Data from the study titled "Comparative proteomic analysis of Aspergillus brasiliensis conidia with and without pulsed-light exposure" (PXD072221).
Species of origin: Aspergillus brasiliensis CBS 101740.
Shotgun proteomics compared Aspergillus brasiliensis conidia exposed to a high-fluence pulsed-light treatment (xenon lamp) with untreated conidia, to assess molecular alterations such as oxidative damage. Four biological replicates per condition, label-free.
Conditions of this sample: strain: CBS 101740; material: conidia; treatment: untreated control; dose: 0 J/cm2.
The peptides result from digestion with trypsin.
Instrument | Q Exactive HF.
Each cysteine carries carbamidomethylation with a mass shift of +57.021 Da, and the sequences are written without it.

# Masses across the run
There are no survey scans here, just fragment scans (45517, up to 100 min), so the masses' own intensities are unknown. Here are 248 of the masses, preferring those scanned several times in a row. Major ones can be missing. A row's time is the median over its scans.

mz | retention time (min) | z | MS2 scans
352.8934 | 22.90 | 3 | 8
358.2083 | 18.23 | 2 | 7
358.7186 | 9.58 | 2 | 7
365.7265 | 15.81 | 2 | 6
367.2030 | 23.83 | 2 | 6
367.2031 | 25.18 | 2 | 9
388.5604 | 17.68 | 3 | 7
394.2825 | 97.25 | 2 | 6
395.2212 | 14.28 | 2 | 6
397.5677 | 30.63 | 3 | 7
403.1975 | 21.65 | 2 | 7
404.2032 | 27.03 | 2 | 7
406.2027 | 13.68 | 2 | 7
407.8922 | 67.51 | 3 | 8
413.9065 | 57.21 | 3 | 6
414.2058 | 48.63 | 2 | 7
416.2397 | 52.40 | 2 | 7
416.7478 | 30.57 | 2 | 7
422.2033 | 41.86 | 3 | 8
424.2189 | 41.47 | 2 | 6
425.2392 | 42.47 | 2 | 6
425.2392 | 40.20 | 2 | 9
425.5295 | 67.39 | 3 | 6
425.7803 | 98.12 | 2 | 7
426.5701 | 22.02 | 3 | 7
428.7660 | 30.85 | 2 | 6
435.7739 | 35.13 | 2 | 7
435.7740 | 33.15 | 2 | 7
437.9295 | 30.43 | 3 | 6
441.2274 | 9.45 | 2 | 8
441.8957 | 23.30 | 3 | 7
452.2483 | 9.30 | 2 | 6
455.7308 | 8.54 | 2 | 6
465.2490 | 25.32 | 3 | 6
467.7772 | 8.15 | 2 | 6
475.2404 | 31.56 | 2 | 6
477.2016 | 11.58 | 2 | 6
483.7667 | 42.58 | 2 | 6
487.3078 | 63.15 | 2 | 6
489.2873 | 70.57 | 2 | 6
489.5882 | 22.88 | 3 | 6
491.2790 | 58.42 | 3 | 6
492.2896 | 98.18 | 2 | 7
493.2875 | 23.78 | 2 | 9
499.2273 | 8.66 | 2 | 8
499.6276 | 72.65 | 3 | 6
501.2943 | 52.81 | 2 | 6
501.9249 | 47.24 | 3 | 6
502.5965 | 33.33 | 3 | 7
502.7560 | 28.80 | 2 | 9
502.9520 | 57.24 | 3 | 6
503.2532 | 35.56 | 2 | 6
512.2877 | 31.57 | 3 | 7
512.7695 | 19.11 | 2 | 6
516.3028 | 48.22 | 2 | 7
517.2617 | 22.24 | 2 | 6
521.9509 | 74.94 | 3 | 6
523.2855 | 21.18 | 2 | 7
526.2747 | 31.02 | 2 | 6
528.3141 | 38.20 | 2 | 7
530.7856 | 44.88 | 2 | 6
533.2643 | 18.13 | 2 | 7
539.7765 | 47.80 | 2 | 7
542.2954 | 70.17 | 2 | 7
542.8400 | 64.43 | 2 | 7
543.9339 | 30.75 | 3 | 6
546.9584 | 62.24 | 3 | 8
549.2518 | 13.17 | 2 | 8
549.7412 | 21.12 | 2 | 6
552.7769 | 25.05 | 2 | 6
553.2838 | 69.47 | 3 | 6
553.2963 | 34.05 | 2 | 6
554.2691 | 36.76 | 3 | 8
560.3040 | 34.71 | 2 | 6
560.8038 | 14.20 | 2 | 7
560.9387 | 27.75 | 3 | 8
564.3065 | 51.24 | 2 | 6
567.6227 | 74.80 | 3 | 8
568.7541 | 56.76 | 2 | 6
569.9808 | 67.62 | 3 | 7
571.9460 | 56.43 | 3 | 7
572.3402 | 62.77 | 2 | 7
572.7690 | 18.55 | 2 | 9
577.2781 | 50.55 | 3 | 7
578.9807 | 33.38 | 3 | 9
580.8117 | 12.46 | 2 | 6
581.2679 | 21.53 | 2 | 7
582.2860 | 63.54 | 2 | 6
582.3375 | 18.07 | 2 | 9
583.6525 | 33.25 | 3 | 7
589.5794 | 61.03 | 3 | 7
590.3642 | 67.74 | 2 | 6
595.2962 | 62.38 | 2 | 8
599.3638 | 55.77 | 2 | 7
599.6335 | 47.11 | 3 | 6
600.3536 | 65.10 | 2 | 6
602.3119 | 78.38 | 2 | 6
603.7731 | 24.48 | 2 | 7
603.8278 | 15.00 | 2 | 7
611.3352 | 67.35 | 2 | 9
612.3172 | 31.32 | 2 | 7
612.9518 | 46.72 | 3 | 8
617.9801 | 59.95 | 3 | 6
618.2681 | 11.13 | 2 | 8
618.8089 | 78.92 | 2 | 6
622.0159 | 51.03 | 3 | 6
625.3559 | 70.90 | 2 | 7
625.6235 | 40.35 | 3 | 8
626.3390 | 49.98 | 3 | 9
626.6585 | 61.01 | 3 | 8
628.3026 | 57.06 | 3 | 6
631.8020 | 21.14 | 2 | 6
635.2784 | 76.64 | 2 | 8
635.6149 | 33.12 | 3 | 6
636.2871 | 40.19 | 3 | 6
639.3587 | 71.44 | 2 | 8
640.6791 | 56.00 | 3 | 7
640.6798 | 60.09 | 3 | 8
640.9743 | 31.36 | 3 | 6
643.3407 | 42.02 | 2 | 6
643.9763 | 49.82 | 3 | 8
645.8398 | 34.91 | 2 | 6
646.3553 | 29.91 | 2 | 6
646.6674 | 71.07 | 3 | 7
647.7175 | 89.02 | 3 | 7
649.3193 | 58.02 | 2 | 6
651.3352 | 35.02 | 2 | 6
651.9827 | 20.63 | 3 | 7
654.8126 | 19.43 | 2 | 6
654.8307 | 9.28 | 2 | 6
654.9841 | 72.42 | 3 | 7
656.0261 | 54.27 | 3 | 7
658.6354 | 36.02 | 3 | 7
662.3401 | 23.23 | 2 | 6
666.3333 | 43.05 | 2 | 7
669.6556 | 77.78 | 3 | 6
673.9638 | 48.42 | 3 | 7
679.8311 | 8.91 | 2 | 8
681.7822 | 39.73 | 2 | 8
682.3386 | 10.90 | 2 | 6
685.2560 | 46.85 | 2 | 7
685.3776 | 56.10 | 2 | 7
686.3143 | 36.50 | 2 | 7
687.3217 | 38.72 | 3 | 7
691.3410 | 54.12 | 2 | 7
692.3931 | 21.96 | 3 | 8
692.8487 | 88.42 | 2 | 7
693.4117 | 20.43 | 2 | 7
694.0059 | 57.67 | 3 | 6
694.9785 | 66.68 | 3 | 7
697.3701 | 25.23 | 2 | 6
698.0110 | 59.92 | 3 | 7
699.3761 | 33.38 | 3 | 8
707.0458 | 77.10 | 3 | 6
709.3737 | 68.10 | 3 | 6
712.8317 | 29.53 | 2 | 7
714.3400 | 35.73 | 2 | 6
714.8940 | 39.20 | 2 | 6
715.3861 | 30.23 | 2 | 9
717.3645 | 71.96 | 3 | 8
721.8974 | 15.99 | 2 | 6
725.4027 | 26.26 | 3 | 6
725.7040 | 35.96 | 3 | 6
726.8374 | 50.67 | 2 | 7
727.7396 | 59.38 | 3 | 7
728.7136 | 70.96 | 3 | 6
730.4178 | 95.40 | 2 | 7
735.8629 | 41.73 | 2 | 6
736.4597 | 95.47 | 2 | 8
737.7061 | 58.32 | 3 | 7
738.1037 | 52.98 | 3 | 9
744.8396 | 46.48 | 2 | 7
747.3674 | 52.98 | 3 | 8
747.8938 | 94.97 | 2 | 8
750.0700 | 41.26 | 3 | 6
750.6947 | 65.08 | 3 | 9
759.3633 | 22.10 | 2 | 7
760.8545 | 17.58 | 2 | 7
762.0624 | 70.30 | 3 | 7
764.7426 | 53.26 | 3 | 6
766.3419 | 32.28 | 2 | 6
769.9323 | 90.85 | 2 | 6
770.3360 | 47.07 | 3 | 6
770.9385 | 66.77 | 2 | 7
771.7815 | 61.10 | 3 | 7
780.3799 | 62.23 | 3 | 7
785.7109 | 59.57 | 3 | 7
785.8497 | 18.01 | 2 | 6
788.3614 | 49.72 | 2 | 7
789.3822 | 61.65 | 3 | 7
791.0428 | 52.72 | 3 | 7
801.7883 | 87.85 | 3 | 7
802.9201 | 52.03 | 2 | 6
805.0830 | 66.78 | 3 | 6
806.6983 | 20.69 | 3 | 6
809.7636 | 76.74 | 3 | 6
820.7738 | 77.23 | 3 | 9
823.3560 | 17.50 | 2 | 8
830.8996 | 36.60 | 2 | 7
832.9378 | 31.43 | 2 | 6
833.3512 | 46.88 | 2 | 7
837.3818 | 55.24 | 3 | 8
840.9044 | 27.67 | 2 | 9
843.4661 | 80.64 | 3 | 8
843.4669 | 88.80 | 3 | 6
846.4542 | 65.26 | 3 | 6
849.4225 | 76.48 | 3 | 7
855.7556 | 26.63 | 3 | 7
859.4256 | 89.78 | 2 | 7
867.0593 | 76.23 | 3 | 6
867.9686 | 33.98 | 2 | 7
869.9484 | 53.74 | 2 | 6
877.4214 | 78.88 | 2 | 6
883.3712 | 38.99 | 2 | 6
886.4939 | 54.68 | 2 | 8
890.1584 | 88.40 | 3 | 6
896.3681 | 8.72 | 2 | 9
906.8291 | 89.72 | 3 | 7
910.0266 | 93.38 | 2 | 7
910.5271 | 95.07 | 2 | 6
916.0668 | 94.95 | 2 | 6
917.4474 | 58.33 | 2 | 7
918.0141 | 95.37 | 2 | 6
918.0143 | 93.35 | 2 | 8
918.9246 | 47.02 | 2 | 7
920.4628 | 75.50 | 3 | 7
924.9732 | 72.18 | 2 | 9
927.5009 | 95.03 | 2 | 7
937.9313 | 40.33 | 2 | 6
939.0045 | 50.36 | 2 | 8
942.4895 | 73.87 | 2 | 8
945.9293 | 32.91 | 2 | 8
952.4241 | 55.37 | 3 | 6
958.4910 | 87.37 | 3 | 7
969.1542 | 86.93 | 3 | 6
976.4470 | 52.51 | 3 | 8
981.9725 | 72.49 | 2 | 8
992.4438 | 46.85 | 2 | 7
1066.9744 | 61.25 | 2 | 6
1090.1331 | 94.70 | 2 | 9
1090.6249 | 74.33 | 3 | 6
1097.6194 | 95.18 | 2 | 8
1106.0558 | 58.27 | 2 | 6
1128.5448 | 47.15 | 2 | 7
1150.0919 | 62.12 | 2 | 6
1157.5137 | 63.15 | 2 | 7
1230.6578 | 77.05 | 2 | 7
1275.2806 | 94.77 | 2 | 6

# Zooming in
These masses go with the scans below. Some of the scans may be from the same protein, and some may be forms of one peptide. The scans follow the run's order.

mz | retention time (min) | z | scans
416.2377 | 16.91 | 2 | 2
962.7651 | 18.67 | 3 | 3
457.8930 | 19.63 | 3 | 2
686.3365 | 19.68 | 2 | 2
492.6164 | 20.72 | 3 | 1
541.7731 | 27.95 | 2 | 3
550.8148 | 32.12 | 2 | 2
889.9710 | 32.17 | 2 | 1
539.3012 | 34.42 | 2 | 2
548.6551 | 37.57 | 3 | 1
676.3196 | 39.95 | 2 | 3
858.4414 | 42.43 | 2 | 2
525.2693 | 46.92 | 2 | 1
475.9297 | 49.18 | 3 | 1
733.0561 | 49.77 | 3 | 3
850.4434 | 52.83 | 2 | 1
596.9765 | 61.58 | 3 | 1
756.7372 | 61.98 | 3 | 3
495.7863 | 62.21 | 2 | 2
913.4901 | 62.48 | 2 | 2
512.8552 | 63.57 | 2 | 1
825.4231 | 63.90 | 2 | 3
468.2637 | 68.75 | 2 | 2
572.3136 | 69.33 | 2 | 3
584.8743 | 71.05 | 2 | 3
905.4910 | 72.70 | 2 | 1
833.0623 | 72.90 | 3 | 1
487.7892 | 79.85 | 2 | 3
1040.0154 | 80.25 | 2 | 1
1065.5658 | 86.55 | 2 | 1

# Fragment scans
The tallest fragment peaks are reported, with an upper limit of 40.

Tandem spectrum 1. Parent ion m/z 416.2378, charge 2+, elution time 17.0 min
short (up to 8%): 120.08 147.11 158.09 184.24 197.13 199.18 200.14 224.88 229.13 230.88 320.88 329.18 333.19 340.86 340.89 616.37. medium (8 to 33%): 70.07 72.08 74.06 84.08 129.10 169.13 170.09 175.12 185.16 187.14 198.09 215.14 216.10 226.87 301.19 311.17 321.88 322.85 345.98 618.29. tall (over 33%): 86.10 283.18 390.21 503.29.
Putative IDs:
* GGTLIGSAR	confident, 99%
Protein: ATP-dependent 6-phosphofructokinase (ASPBRDRAFT_58280, A0A1L9U9F6)
Ion assignments: 86.10 -> immonium L/I, 503.29 -> y5, 390.21 -> y4, 175.12 -> y1, 216.10 -> b3, 198.09 -> b3-H2O, 311.17 -> b4-H2O, 187.14 -> int TL-CO, 74.06 -> immonium T, 215.14 -> int TL, 301.19 -> a4, 616.37 -> y6, 329.18 -> b4, 197.13 -> int TL-H2O, 333.19 -> y3, 229.13 -> y2-NH3, 158.09 -> y1-NH3

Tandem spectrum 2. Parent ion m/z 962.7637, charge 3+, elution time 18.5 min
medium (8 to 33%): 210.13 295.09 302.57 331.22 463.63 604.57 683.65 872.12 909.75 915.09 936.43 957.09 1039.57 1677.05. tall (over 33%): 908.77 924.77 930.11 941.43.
Putative IDs: not identified

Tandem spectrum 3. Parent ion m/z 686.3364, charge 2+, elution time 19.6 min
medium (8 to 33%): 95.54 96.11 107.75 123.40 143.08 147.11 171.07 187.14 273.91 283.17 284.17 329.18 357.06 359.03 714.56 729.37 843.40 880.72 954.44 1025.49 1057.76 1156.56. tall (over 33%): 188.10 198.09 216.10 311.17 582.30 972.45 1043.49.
Putative IDs:
* NTIAENFGGPSHK	confident, 99%
Protein: Retinol dehydrogenase 12 (ASPBRDRAFT_162852, A0A1L9U648)
Ion assignments: 1043.49 -> y10, 216.10 -> b2, 972.45 -> y9, 188.10 -> a2, 582.30 -> y6, 198.09 -> b2-H2O, 311.17 -> b3-H2O, 1156.56 -> y11, 329.18 -> b3, 954.44 -> y9-H2O, 843.40 -> y8, 729.37 -> y7, 284.17 -> y2, 1025.49 -> y10-H2O, 147.11 -> y1

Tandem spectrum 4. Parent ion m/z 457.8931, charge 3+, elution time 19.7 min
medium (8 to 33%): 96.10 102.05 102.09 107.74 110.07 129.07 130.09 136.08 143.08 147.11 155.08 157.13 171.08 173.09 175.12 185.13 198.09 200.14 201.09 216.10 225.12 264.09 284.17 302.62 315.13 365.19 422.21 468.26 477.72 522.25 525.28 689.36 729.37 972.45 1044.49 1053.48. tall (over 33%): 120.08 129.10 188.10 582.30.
The same neutral mass as scan 3, in a different charge state and at about the same time. Shared peaks include scan 3's b2, y1, y2, y6, y7 and y9.
Putative IDs:
* NTIAENFGGPSHK	confident, 99%
Protein: Retinol dehydrogenase 12 (ASPBRDRAFT_162852, A0A1L9U648)
Ion assignments: 120.08 -> immonium F, 582.30 -> y6, 129.10 -> y1-H2O, 188.10 -> a2, 216.10 -> b2, 198.09 -> b2-H2O, 110.07 -> immonium H, 147.11 -> y1, 185.13 -> int IA, 525.28 -> y5, 201.09 -> int AE, 729.37 -> y7, 284.17 -> y2, 468.26 -> y4, 972.45 -> y9, 522.25 -> y10++, 157.13 -> int IA-CO, 477.72 -> y9-H2O++, 130.09 -> y1-NH3, 365.19 -> y7++, 173.09 -> int AE-CO, 155.08 -> int GP, 422.21 -> y8++, 102.05 -> immonium E

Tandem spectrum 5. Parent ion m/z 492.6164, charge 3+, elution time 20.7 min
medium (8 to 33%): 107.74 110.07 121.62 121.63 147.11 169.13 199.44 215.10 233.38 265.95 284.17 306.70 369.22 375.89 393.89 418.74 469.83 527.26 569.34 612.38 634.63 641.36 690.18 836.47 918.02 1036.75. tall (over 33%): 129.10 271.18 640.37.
Putative IDs:
* ALREVAPVLNEHK	confident, 99%
Protein: ATP citrate synthase (ASPBRDRAFT_113999, A0A1L9V0K1)
Ion assignments: 640.37 -> b6, 129.10 -> y1-H2O, 284.17 -> y2, 110.07 -> immonium H, 527.26 -> y4, 418.74 -> y7++, 836.47 -> y7, 612.38 -> a6, 369.22 -> b7++, 569.34 -> b5, 147.11 -> y1

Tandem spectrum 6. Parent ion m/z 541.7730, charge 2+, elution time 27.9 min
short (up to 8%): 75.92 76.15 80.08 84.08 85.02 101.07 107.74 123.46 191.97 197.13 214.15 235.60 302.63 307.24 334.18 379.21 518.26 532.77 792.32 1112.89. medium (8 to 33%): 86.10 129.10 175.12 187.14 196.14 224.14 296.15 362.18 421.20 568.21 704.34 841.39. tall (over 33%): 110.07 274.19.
Putative IDs:
* QLHWEDVR	confident, 99%
Protein: ATP-dependent 6-phosphofructokinase (ASPBRDRAFT_58280, A0A1L9U9F6)
Ion assignments: 274.19 -> y2, 110.07 -> immonium H, 704.34 -> y5, 86.10 -> immonium L/I, 421.20 -> y6++, 841.39 -> y6, 175.12 -> y1, 362.18 -> b3-NH3, 224.14 -> b2-H2O, 568.21 -> int HWED, 214.15 -> a2, 379.21 -> b3, 532.77 -> p-H2O++, 101.07 -> a1, 792.32 -> b6-NH3, 518.26 -> y4

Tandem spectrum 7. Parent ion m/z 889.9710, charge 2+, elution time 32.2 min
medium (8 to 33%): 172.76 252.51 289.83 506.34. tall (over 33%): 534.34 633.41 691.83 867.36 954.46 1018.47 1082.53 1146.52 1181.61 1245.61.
Putative IDs:
* IGIIHVGAPAGGM[Oxidation]NQATR	possible, 60%
Protein: ATP-dependent 6-phosphofructokinase (ASPBRDRAFT_58280, A0A1L9U9F6), if the peptide is right
Ion assignments: 1146.52 -> y12, 1082.53 -> y12-CH4SO, 633.41 -> b6, 1018.47 -> y10, 534.34 -> b5, 1245.61 -> y13, 691.83 -> y14++, 506.34 -> a5

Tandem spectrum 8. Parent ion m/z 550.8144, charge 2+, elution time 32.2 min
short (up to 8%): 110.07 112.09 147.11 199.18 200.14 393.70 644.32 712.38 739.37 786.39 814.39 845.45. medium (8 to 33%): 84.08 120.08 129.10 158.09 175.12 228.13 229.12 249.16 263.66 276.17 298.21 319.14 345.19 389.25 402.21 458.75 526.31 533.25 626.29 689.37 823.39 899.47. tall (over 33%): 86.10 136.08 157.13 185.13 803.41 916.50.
Putative IDs:
* AILNYHLTR	confident, 99%
Protein: ATP citrate synthase (ASPBRDRAFT_113999, A0A1L9V0K1)
Ion assignments: 157.13 -> a2, 86.10 -> immonium L/I, 803.41 -> y6, 916.50 -> y7, 136.08 -> immonium Y, 185.13 -> b2, 175.12 -> y1, 526.31 -> y4, 458.75 -> y7++, 689.37 -> y5, 389.25 -> y3, 228.13 -> int LN, 345.19 -> y5++, 276.17 -> y2, 263.66 -> y4++, 402.21 -> y6++, 298.21 -> b3, 158.09 -> y1-NH3, 899.47 -> y7-NH3, 200.14 -> int LN-CO, 110.07 -> immonium H, 786.39 -> y6-NH3, 712.38 -> b6, 112.09 -> immonium R-NH3, 393.70 -> y6-NH3++

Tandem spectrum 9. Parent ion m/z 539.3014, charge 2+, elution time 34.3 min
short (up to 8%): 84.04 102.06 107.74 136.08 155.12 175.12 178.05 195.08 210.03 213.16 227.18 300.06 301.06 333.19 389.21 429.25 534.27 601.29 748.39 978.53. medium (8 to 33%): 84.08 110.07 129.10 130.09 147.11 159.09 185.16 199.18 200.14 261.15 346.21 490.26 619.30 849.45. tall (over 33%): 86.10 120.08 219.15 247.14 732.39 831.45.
Putative IDs:
* VFVIETQGGK	confident, 99%
Protein: ATP-dependent 6-phosphofructokinase (ASPBRDRAFT_58280, A0A1L9U9F6)
Ion assignments: 120.08 -> immonium F, 219.15 -> a2, 247.14 -> b2, 86.10 -> immonium L/I, 732.39 -> y7, 831.45 -> y8, 619.30 -> y6, 129.10 -> y1-H2O, 490.26 -> y5, 185.16 -> int VI-CO, 147.11 -> y1, 261.15 -> y3, 346.21 -> b3, 84.08 -> immonium K-NH3, 130.09 -> y1-NH3, 389.21 -> y4, 601.29 -> y6-H2O, 213.16 -> int VI, 978.53 -> y9, 102.06 -> immonium E, 84.04 -> immonium E-H2O

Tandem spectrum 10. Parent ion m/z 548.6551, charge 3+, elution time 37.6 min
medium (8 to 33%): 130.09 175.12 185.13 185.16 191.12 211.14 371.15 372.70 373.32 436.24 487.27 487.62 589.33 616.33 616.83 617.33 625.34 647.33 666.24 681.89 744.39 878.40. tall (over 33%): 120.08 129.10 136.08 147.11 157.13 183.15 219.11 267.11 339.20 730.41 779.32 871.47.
Putative IDs:
* ALPLQIHPDKALAEK	probable, 90%
Protein: Mannose-6-phosphate isomerase (ASPBRDRAFT_127322, A0A1L9UHV0)
Ion assignments: 157.13 -> a2, 129.10 -> y1-H2O, 871.47 -> y8, 147.11 -> y1, 730.41 -> y13++, 339.20 -> int PLQ, 681.89 -> y12++, 625.34 -> y11++, 130.09 -> y1-NH3, 436.24 -> y8++, 185.13 -> b2, 617.33 -> y11-NH3++ M+1, 616.83 -> y11-NH3++, 616.33 -> y11-H2O++

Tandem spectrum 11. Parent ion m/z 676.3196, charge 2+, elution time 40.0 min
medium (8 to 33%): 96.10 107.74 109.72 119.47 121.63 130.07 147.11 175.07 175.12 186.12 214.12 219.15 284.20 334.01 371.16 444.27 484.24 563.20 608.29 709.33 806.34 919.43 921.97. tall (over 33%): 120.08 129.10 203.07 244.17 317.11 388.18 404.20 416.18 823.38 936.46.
Putative IDs:
* SDNVINTGFCPK	confident, 99%
Protein: Mannose-6-phosphate isomerase (ASPBRDRAFT_127322, A0A1L9UHV0)
Ion assignments: 823.38 -> y7, 936.46 -> y8, 317.11 -> b3, 388.18 -> a4, 203.07 -> b2, 244.17 -> y2, 416.18 -> b4, 404.20 -> y3, 129.10 -> y1-H2O, 120.08 -> immonium F, 186.12 -> int NV-CO, 608.29 -> y5, 147.11 -> y1, 709.33 -> y6, 806.34 -> y7-NH3, 175.07 -> a2, 214.12 -> int NV, 919.43 -> y8-NH3

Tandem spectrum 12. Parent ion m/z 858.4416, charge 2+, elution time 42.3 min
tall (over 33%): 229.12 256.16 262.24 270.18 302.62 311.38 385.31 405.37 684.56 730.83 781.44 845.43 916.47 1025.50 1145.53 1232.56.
Putative IDs:
* IGVLTSGGDAPGM[Oxidation]NGVVR	probable, 90%
Protein: ATP-dependent 6-phosphofructokinase (ASPBRDRAFT_58280, A0A1L9U9F6)
Ion assignments: 916.47 -> y9, 1232.56 -> y13, 270.18 -> b3, 845.43 -> y8, 1145.53 -> y12, 256.16 -> int GVV

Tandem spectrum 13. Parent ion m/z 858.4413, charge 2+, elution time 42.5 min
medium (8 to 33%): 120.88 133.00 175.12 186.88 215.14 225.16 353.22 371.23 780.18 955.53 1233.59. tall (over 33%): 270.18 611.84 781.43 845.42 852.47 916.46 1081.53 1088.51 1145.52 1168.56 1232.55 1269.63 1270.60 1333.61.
Same precursor as scan 12 and at about the same time. Recurring here: scan 12's b3, y8, y9, y12 and y13.
Putative IDs:
* IGVLTSGGDAPGM[Oxidation]NGVVR	probable, 90%
Protein: ATP-dependent 6-phosphofructokinase (ASPBRDRAFT_58280, A0A1L9U9F6)
Ion assignments: 845.42 -> y8, 270.18 -> b3, 1232.55 -> y13, 1333.61 -> y14, 1168.56 -> y13-CH4SO, 916.46 -> y9, 1081.53 -> y12-CH4SO, 781.43 -> y8-CH4SO, 1145.52 -> y12, 1088.51 -> y11, 371.23 -> int GVLT, 175.12 -> y1, 215.14 -> int LT

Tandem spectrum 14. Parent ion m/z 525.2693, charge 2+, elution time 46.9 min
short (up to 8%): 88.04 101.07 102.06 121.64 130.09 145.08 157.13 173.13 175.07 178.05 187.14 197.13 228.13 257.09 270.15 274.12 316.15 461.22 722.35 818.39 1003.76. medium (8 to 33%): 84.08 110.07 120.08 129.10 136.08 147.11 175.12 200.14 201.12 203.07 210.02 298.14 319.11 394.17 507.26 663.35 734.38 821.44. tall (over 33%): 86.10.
Putative IDs:
* DSLAGVLCSK	confident, 99%
Protein: Mannose-6-phosphate isomerase (ASPBRDRAFT_127322, A0A1L9UHV0)
Ion assignments: 86.10 -> immonium L/I, 734.38 -> y7, 663.35 -> y6, 298.14 -> b3-H2O, 129.10 -> y1-H2O, 507.26 -> y4, 201.12 -> int SL, 84.08 -> immonium K-NH3, 203.07 -> b2, 394.17 -> y3, 147.11 -> y1, 175.07 -> a2, 316.15 -> b3, 173.13 -> int SL-CO, 274.12 -> int LC, 88.04 -> a1, 228.13 -> int AGV, 130.09 -> y1-NH3

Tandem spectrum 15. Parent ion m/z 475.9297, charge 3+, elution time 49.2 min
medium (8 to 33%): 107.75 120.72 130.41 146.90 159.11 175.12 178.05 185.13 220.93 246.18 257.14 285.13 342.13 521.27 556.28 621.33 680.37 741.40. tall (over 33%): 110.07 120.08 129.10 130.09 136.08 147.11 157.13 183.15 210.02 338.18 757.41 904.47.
Putative IDs:
* LASLHFPEDVAVK	confident, 99%
Protein: ATP citrate synthase (ASPBRDRAFT_113999, A0A1L9V0K1)
Ion assignments: 110.07 -> immonium H, 120.08 -> immonium F, 157.13 -> a2, 757.41 -> y7, 129.10 -> y1-H2O, 147.11 -> y1, 338.18 -> int SLH, 130.09 -> y1-NH3, 904.47 -> y8, 257.14 -> int HF-CO, 159.11 -> y3++, 285.13 -> int HF, 246.18 -> y2, 342.13 -> int PED, 185.13 -> b2, 521.27 -> y9++, 621.33 -> y11++

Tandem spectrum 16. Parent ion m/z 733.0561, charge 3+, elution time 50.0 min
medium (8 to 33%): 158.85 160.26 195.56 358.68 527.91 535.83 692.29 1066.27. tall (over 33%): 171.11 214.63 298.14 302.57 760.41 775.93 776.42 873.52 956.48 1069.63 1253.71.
Putative IDs:
* AVLDM[Oxidation]TPEAPSPVITIRENK	probable, 90%
Protein: ATP-dependent 6-phosphofructokinase (ASPBRDRAFT_58280, A0A1L9U9F6)
Ion assignments: 1253.71 -> y11, 775.93 -> y14++, 171.11 -> b2, 1069.63 -> y9, 873.52 -> y7, 298.14 -> int PEA

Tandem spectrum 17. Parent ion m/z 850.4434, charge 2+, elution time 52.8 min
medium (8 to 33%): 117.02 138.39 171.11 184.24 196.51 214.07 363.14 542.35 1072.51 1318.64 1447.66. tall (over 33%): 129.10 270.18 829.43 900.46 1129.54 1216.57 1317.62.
Relative to scan 13, the neutral mass is about 16.00 Da lighter. The peaks in common include scan 13's b3. Moved by the same mass: scan 13's y8 to 829.43, y9 to 900.46, y11 to 1072.51, y12 to 1129.54, y13 to 1216.57.
Putative IDs:
* IGVLTSGGDAPGMNGVVR	probable, 90%
Protein: ATP-dependent 6-phosphofructokinase (ASPBRDRAFT_58280, A0A1L9U9F6)
Ion assignments: 829.43 -> y8, 1317.62 -> y14, 270.18 -> b3, 1216.57 -> y13, 900.46 -> y9, 1129.54 -> y12, 1072.51 -> y11, 171.11 -> b2

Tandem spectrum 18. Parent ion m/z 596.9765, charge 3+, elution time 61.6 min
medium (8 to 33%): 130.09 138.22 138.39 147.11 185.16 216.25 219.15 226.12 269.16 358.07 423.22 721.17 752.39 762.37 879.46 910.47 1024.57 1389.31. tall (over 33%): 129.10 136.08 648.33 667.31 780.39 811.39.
Putative IDs:
* HSIAEELVVYPQFEK	confident, 99%
Protein: Hemerythrin-like domain-containing protein (ASPBRDRAFT_193947, A0A1L9UUQ0)
Ion assignments: 648.33 -> y5, 667.31 -> b6, 136.08 -> immonium Y, 780.39 -> b7, 129.10 -> y1-H2O, 811.39 -> y6, 879.46 -> b8, 226.12 -> int PQ, 910.47 -> y7, 147.11 -> y1, 762.37 -> b7-H2O, 752.39 -> a7, 423.22 -> y3, 130.09 -> y1-NH3

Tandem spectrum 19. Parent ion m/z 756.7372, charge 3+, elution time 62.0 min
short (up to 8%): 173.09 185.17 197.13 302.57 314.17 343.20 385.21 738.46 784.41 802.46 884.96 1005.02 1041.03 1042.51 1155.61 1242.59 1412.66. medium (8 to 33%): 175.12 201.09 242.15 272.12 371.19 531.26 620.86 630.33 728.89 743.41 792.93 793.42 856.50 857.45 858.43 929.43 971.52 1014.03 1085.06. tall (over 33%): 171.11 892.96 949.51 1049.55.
Putative IDs:
* VAAEIAEQTDRIDILVNNAGR	confident, 99%
Protein: Retinol dehydrogenase 12 (ASPBRDRAFT_162852, A0A1L9U648)
Ion assignments: 892.96 -> y16++, 1049.55 -> y19++, 949.51 -> y17++, 171.11 -> b2, 857.45 -> y15++, 1014.03 -> y18++, 1085.06 -> y20++, 620.86 -> y11++, 242.15 -> b3, 201.09 -> int AE, 630.33 -> y6, 856.50 -> y8, 792.93 -> y14++, 531.26 -> y5, 371.19 -> b4, 743.41 -> y7, 272.12 -> int AAE, 175.12 -> y1, 971.52 -> y9, 728.89 -> y13++, 385.21 -> int AAEI, 1005.02 -> y18-H2O++, 314.17 -> int AEI, 1041.03 -> y19-NH3++, 173.09 -> int AE-CO, 784.41 -> y14-NH3++, 343.20 -> a4

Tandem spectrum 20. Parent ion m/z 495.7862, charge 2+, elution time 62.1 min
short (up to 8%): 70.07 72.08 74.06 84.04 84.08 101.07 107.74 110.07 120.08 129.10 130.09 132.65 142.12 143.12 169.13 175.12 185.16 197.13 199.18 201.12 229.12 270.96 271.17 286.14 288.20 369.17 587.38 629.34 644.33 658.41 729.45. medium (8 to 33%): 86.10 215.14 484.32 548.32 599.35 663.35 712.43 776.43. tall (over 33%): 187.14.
Putative IDs:
* TILDLM[Oxidation]LR	confident, 99%
Protein: ATP citrate synthase (ASPBRDRAFT_113999, A0A1L9V0K1)
Ion assignments: 187.14 -> a2, 712.43 -> y6-CH4SO, 86.10 -> immonium L/I, 776.43 -> y6, 215.14 -> b2, 599.35 -> y5-CH4SO, 484.32 -> y4-CH4SO, 663.35 -> y5, 548.32 -> y4, 175.12 -> y1, 288.20 -> y2, 197.13 -> b2-H2O, 229.12 -> int LD, 201.12 -> int LD-CO, 271.17 -> y2-NH3, 74.06 -> a1

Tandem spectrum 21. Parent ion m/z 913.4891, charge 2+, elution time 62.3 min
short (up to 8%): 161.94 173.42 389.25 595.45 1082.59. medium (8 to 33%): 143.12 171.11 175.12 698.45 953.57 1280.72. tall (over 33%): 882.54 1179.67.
Against scan 16, the neutral mass is about 371.18 Da lighter. The peaks in common include scan 16's b2. Shifted by that mass: that scan's y9 to 698.45 (y6 here), y11 to 882.54 (y8 here).
Putative IDs:
* AVLDM[Oxidation]TPEAPSPVITIR	confident, 99%
Protein: ATP-dependent 6-phosphofructokinase (ASPBRDRAFT_58280, A0A1L9U9F6)
Ion assignments: 1179.67 -> y11, 882.54 -> y8, 953.57 -> y9, 1280.72 -> y12, 171.11 -> b2, 175.12 -> y1, 698.45 -> y6, 143.12 -> a2, 389.25 -> y3

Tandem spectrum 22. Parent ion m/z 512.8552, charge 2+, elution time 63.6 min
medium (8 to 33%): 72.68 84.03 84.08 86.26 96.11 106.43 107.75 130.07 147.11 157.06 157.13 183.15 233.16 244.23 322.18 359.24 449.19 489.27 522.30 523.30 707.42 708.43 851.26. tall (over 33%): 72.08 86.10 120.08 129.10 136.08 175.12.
Putative IDs: no peptide assigned

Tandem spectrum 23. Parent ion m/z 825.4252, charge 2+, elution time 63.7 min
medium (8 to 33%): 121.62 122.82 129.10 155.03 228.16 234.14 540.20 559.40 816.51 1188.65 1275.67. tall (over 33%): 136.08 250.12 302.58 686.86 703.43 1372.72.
Putative IDs:
* NYPSNEEIAATLLSK	probable, 90%
Protein: ATP citrate synthase (ASPBRDRAFT_113999, A0A1L9V0K1)
Ion assignments: 250.12 -> a2, 136.08 -> immonium Y, 1372.72 -> y13, 703.43 -> y7, 686.86 -> y13++, 234.14 -> y2, 1188.65 -> y11, 129.10 -> y1-H2O, 816.51 -> y8, 1275.67 -> y12

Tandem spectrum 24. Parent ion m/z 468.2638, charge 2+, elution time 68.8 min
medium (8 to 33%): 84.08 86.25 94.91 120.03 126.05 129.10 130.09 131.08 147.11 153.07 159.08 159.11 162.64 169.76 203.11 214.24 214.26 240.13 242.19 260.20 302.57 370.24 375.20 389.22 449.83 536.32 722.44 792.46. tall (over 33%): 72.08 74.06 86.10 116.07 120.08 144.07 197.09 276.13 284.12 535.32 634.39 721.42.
Putative IDs:
* [Acetyl]-TASVFQLK	confident, 99%
Protein: Mannose-6-phosphate isomerase (ASPBRDRAFT_127322, A0A1L9UHV0)
Ion assignments: 197.09 -> b2-H2O, 535.32 -> y4, 276.13 -> int FQ, 284.12 -> b3-H2O, 116.07 -> a1, 721.42 -> y6, 72.08 -> immonium V, 74.06 -> immonium T, 86.10 -> immonium L/I, 120.08 -> immonium F, 634.39 -> y5, 144.07 -> b1, 260.20 -> y2, 147.11 -> y1, 131.08 -> int AS-CO, 375.20 -> int VFQ, 159.08 -> int AS, 84.08 -> immonium K-NH3, 129.10 -> y1-H2O, 370.24 -> y3-H2O, 792.46 -> y7, 242.19 -> y2-H2O, 130.09 -> y1-NH3, 389.22 -> int FQL

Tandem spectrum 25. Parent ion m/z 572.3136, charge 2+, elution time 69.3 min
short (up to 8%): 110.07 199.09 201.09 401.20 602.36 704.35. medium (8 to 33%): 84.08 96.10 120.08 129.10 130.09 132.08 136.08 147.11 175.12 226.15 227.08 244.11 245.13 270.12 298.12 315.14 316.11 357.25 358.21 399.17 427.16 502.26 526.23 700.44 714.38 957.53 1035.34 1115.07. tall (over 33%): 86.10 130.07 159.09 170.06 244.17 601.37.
Putative IDs:
* WGAEVPFLPK	confident, 99%
Protein: Mannose-6-phosphate isomerase (ASPBRDRAFT_127322, A0A1L9UHV0)
Ion assignments: 159.09 -> immonium W, 244.17 -> y2, 86.10 -> immonium L/I, 601.37 -> y5, 358.21 -> int PFL, 957.53 -> y9, 244.11 -> b2, 129.10 -> y1-H2O, 147.11 -> y1, 84.08 -> immonium K-NH3, 245.13 -> int PF, 120.08 -> immonium F, 700.44 -> y6, 226.15 -> y2-H2O, 357.25 -> y3, 130.09 -> y1-NH3, 315.14 -> b3, 201.09 -> int AE

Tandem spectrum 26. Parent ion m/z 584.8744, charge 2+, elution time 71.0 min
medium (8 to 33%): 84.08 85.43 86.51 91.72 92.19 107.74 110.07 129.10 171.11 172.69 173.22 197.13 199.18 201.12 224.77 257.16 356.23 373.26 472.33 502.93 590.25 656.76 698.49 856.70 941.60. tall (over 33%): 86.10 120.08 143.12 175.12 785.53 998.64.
Putative IDs:
* GIGGVSLLVVVR	confident, 99%
Protein: Mannose-6-phosphate isomerase (ASPBRDRAFT_127322, A0A1L9UHV0)
Ion assignments: 143.12 -> a2, 86.10 -> immonium L/I, 785.53 -> y7, 998.64 -> y10, 175.12 -> y1, 356.23 -> y3-NH3, 171.11 -> b2, 472.33 -> y4, 941.60 -> y9, 698.49 -> y6, 373.26 -> y3, 201.12 -> int SL, 257.16 -> y2-NH3

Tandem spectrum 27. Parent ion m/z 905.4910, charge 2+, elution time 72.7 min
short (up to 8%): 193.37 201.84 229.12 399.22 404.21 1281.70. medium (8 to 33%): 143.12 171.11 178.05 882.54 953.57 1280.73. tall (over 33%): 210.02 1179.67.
Compared with scan 21, this peptide measures about 16.00 Da lighter. Shared peaks include that scan's b2, y8, y9, y11 and y12.
Putative IDs:
* AVLDMTPEAPSPVITIR	probable, 90%
Protein: ATP-dependent 6-phosphofructokinase (ASPBRDRAFT_58280, A0A1L9U9F6)
Ion assignments: 1179.67 -> y11, 882.54 -> y8, 953.57 -> y9, 171.11 -> b2, 1280.73 -> y12, 143.12 -> a2, 399.22 -> b4, 229.12 -> int LD

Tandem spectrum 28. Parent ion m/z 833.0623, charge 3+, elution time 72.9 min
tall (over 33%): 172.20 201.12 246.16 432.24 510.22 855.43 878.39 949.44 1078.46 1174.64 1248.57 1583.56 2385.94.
Putative IDs:
* GSQVLFSPM[Oxidation]GGATGLEATETDWAR	probable, 90%
Protein: ATP-dependent 6-phosphofructokinase (ASPBRDRAFT_58280, A0A1L9U9F6)
Ion assignments: 949.44 -> y8, 1078.46 -> y9, 878.39 -> y7, 1248.57 -> y11, 432.24 -> y3, 246.16 -> y2

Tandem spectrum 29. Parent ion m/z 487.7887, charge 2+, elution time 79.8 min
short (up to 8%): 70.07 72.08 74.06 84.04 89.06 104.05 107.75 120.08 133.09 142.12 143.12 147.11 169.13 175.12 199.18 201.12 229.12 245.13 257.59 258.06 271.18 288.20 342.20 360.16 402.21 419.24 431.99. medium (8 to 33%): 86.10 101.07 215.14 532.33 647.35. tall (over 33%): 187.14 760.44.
Against scan 20, this peptide measures about 16.00 Da lighter. Shared peaks include that scan's b2, y1 and y2. Moved by the same mass: scan 20's y4 to 532.33, y5 to 647.35, y6 to 760.44.
Putative IDs:
* TILDLMLR	confident, 99%
Protein: ATP citrate synthase (ASPBRDRAFT_113999, A0A1L9V0K1)
Ion assignments: 187.14 -> a2, 760.44 -> y6, 532.33 -> y4, 86.10 -> immonium L/I, 215.14 -> b2, 647.35 -> y5, 175.12 -> y1, 342.20 -> int ILD, 271.18 -> y2-NH3, 419.24 -> y3, 229.12 -> int LD, 74.06 -> a1, 201.12 -> int LD-CO, 402.21 -> y3-NH3, 245.13 -> int LM, 360.16 -> int DLM, 104.05 -> immonium M, 288.20 -> y2

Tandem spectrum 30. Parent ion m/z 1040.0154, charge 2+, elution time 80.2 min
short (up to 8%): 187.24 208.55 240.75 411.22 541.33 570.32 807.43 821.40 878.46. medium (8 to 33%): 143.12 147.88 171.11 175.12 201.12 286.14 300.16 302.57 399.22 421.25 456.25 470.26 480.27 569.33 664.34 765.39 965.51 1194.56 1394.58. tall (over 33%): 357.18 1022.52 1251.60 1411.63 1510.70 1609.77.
Putative IDs:
* GIDALVVCGGDGSLTGADVFR	confident, 99%
Protein: ATP-dependent 6-phosphofructokinase (ASPBRDRAFT_58280, A0A1L9U9F6)
Ion assignments: 1411.63 -> y14, 1510.70 -> y15, 1251.60 -> y13, 357.18 -> b4, 1609.77 -> y16, 1022.52 -> y10, 470.26 -> b5, 569.33 -> b6, 286.14 -> b3, 421.25 -> y3, 1194.56 -> y12, 300.16 -> int IDA, 765.39 -> y7, 175.12 -> y1, 664.34 -> y6, 201.12 -> int SL, 143.12 -> a2, 1394.58 -> y14-NH3, 965.51 -> y9, 399.22 -> int DALV, 171.11 -> b2, 541.33 -> a6

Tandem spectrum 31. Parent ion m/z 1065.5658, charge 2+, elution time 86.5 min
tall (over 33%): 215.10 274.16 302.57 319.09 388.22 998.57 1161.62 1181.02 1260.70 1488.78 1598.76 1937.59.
Putative IDs:
* DVLDQAEVVYPWLLTPGSK	probable, 90%
Protein: ATP citrate synthase (ASPBRDRAFT_113999, A0A1L9V0K1)
Ion assignments: 998.57 -> y9, 388.22 -> y4, 1260.70 -> y11, 1161.62 -> y10, 215.10 -> b2

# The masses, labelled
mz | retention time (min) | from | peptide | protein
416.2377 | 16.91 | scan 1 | GGTLIGSAR | ATP-dependent 6-phosphofructokinase (A0A1L9U9F6)
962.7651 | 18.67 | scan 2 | no label | -
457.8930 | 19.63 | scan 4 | NTIAENFGGPSHK | Retinol dehydrogenase 12 (A0A1L9U648)
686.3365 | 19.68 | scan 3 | NTIAENFGGPSHK | Retinol dehydrogenase 12 (A0A1L9U648)
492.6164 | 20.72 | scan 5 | ALREVAPVLNEHK | ATP citrate synthase (A0A1L9V0K1)
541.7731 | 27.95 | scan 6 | QLHWEDVR | ATP-dependent 6-phosphofructokinase (A0A1L9U9F6)
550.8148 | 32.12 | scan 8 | AILNYHLTR | ATP citrate synthase (A0A1L9V0K1)
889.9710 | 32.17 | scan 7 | IGIIHVGAPAGGM[Oxidation]NQATR (uncertain) | ATP-dependent 6-phosphofructokinase (A0A1L9U9F6), if the peptide is right
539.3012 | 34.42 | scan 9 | VFVIETQGGK | ATP-dependent 6-phosphofructokinase (A0A1L9U9F6)
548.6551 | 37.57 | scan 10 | ALPLQIHPDKALAEK | Mannose-6-phosphate isomerase (A0A1L9UHV0)
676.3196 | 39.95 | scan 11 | SDNVINTGFCPK | Mannose-6-phosphate isomerase (A0A1L9UHV0)
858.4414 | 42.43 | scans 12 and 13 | IGVLTSGGDAPGM[Oxidation]NGVVR | ATP-dependent 6-phosphofructokinase (A0A1L9U9F6)
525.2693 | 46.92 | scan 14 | DSLAGVLCSK | Mannose-6-phosphate isomerase (A0A1L9UHV0)
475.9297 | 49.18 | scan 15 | LASLHFPEDVAVK | ATP citrate synthase (A0A1L9V0K1)
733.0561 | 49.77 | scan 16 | AVLDM[Oxidation]TPEAPSPVITIRENK | ATP-dependent 6-phosphofructokinase (A0A1L9U9F6)
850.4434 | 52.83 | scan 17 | IGVLTSGGDAPGMNGVVR | ATP-dependent 6-phosphofructokinase (A0A1L9U9F6)
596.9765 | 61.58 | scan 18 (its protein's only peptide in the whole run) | HSIAEELVVYPQFEK | Hemerythrin-like domain-containing protein (A0A1L9UUQ0) (rests on one peptide)
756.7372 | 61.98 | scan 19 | VAAEIAEQTDRIDILVNNAGR | Retinol dehydrogenase 12 (A0A1L9U648)
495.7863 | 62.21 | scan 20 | TILDLM[Oxidation]LR | ATP citrate synthase (A0A1L9V0K1)
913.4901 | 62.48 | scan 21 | AVLDM[Oxidation]TPEAPSPVITIR | ATP-dependent 6-phosphofructokinase (A0A1L9U9F6)
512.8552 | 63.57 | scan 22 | no label | -
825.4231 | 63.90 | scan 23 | NYPSNEEIAATLLSK | ATP citrate synthase (A0A1L9V0K1)
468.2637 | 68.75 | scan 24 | [Acetyl]-TASVFQLK | Mannose-6-phosphate isomerase (A0A1L9UHV0)
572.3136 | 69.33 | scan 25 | WGAEVPFLPK | Mannose-6-phosphate isomerase (A0A1L9UHV0)
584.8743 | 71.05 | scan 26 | GIGGVSLLVVVR | Mannose-6-phosphate isomerase (A0A1L9UHV0)
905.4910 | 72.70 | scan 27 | AVLDMTPEAPSPVITIR | ATP-dependent 6-phosphofructokinase (A0A1L9U9F6)
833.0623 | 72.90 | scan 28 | GSQVLFSPM[Oxidation]GGATGLEATETDWAR | ATP-dependent 6-phosphofructokinase (A0A1L9U9F6)
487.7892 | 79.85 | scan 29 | TILDLMLR | ATP citrate synthase (A0A1L9V0K1)
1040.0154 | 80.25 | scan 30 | GIDALVVCGGDGSLTGADVFR | ATP-dependent 6-phosphofructokinase (A0A1L9U9F6)
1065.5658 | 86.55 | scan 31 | DVLDQAEVVYPWLLTPGSK | ATP citrate synthase (A0A1L9V0K1)

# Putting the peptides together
- Scans 1, 6, 9, 12, 13, 16, 17, 21, 27, 28 and 30: 8 peptides of ATP-dependent 6-phosphofructokinase (ASPBRDRAFT_58280, A0A1L9U9F6). These scans cover residues 16-33, 65-72, 78-86, 107-127, 322-341, 576-585 and 725-748 of its 783 residues. Scan 7 may belong here too.
- Scans 3, 4 and 19: 2 peptides of Retinol dehydrogenase 12 (ASPBRDRAFT_162852, A0A1L9U648). These scans cover residues 6-18 and 107-127 of its 342 residues.
- Scans 5, 8, 15, 20, 23, 29 and 31: 6 peptides of ATP citrate synthase (ASPBRDRAFT_113999, A0A1L9V0K1). These scans cover residues 13-21, 42-73, 179-193, 374-381 and 413-425 of its 485 residues.
- Scans 10, 11, 14, 24, 25 and 26: 6 peptides of Mannose-6-phosphate isomerase (ASPBRDRAFT_127322, A0A1L9UHV0). These scans cover residues 2-9, 23-32, 85-94, 122-136, 295-306 and 371-382 of its 428 residues.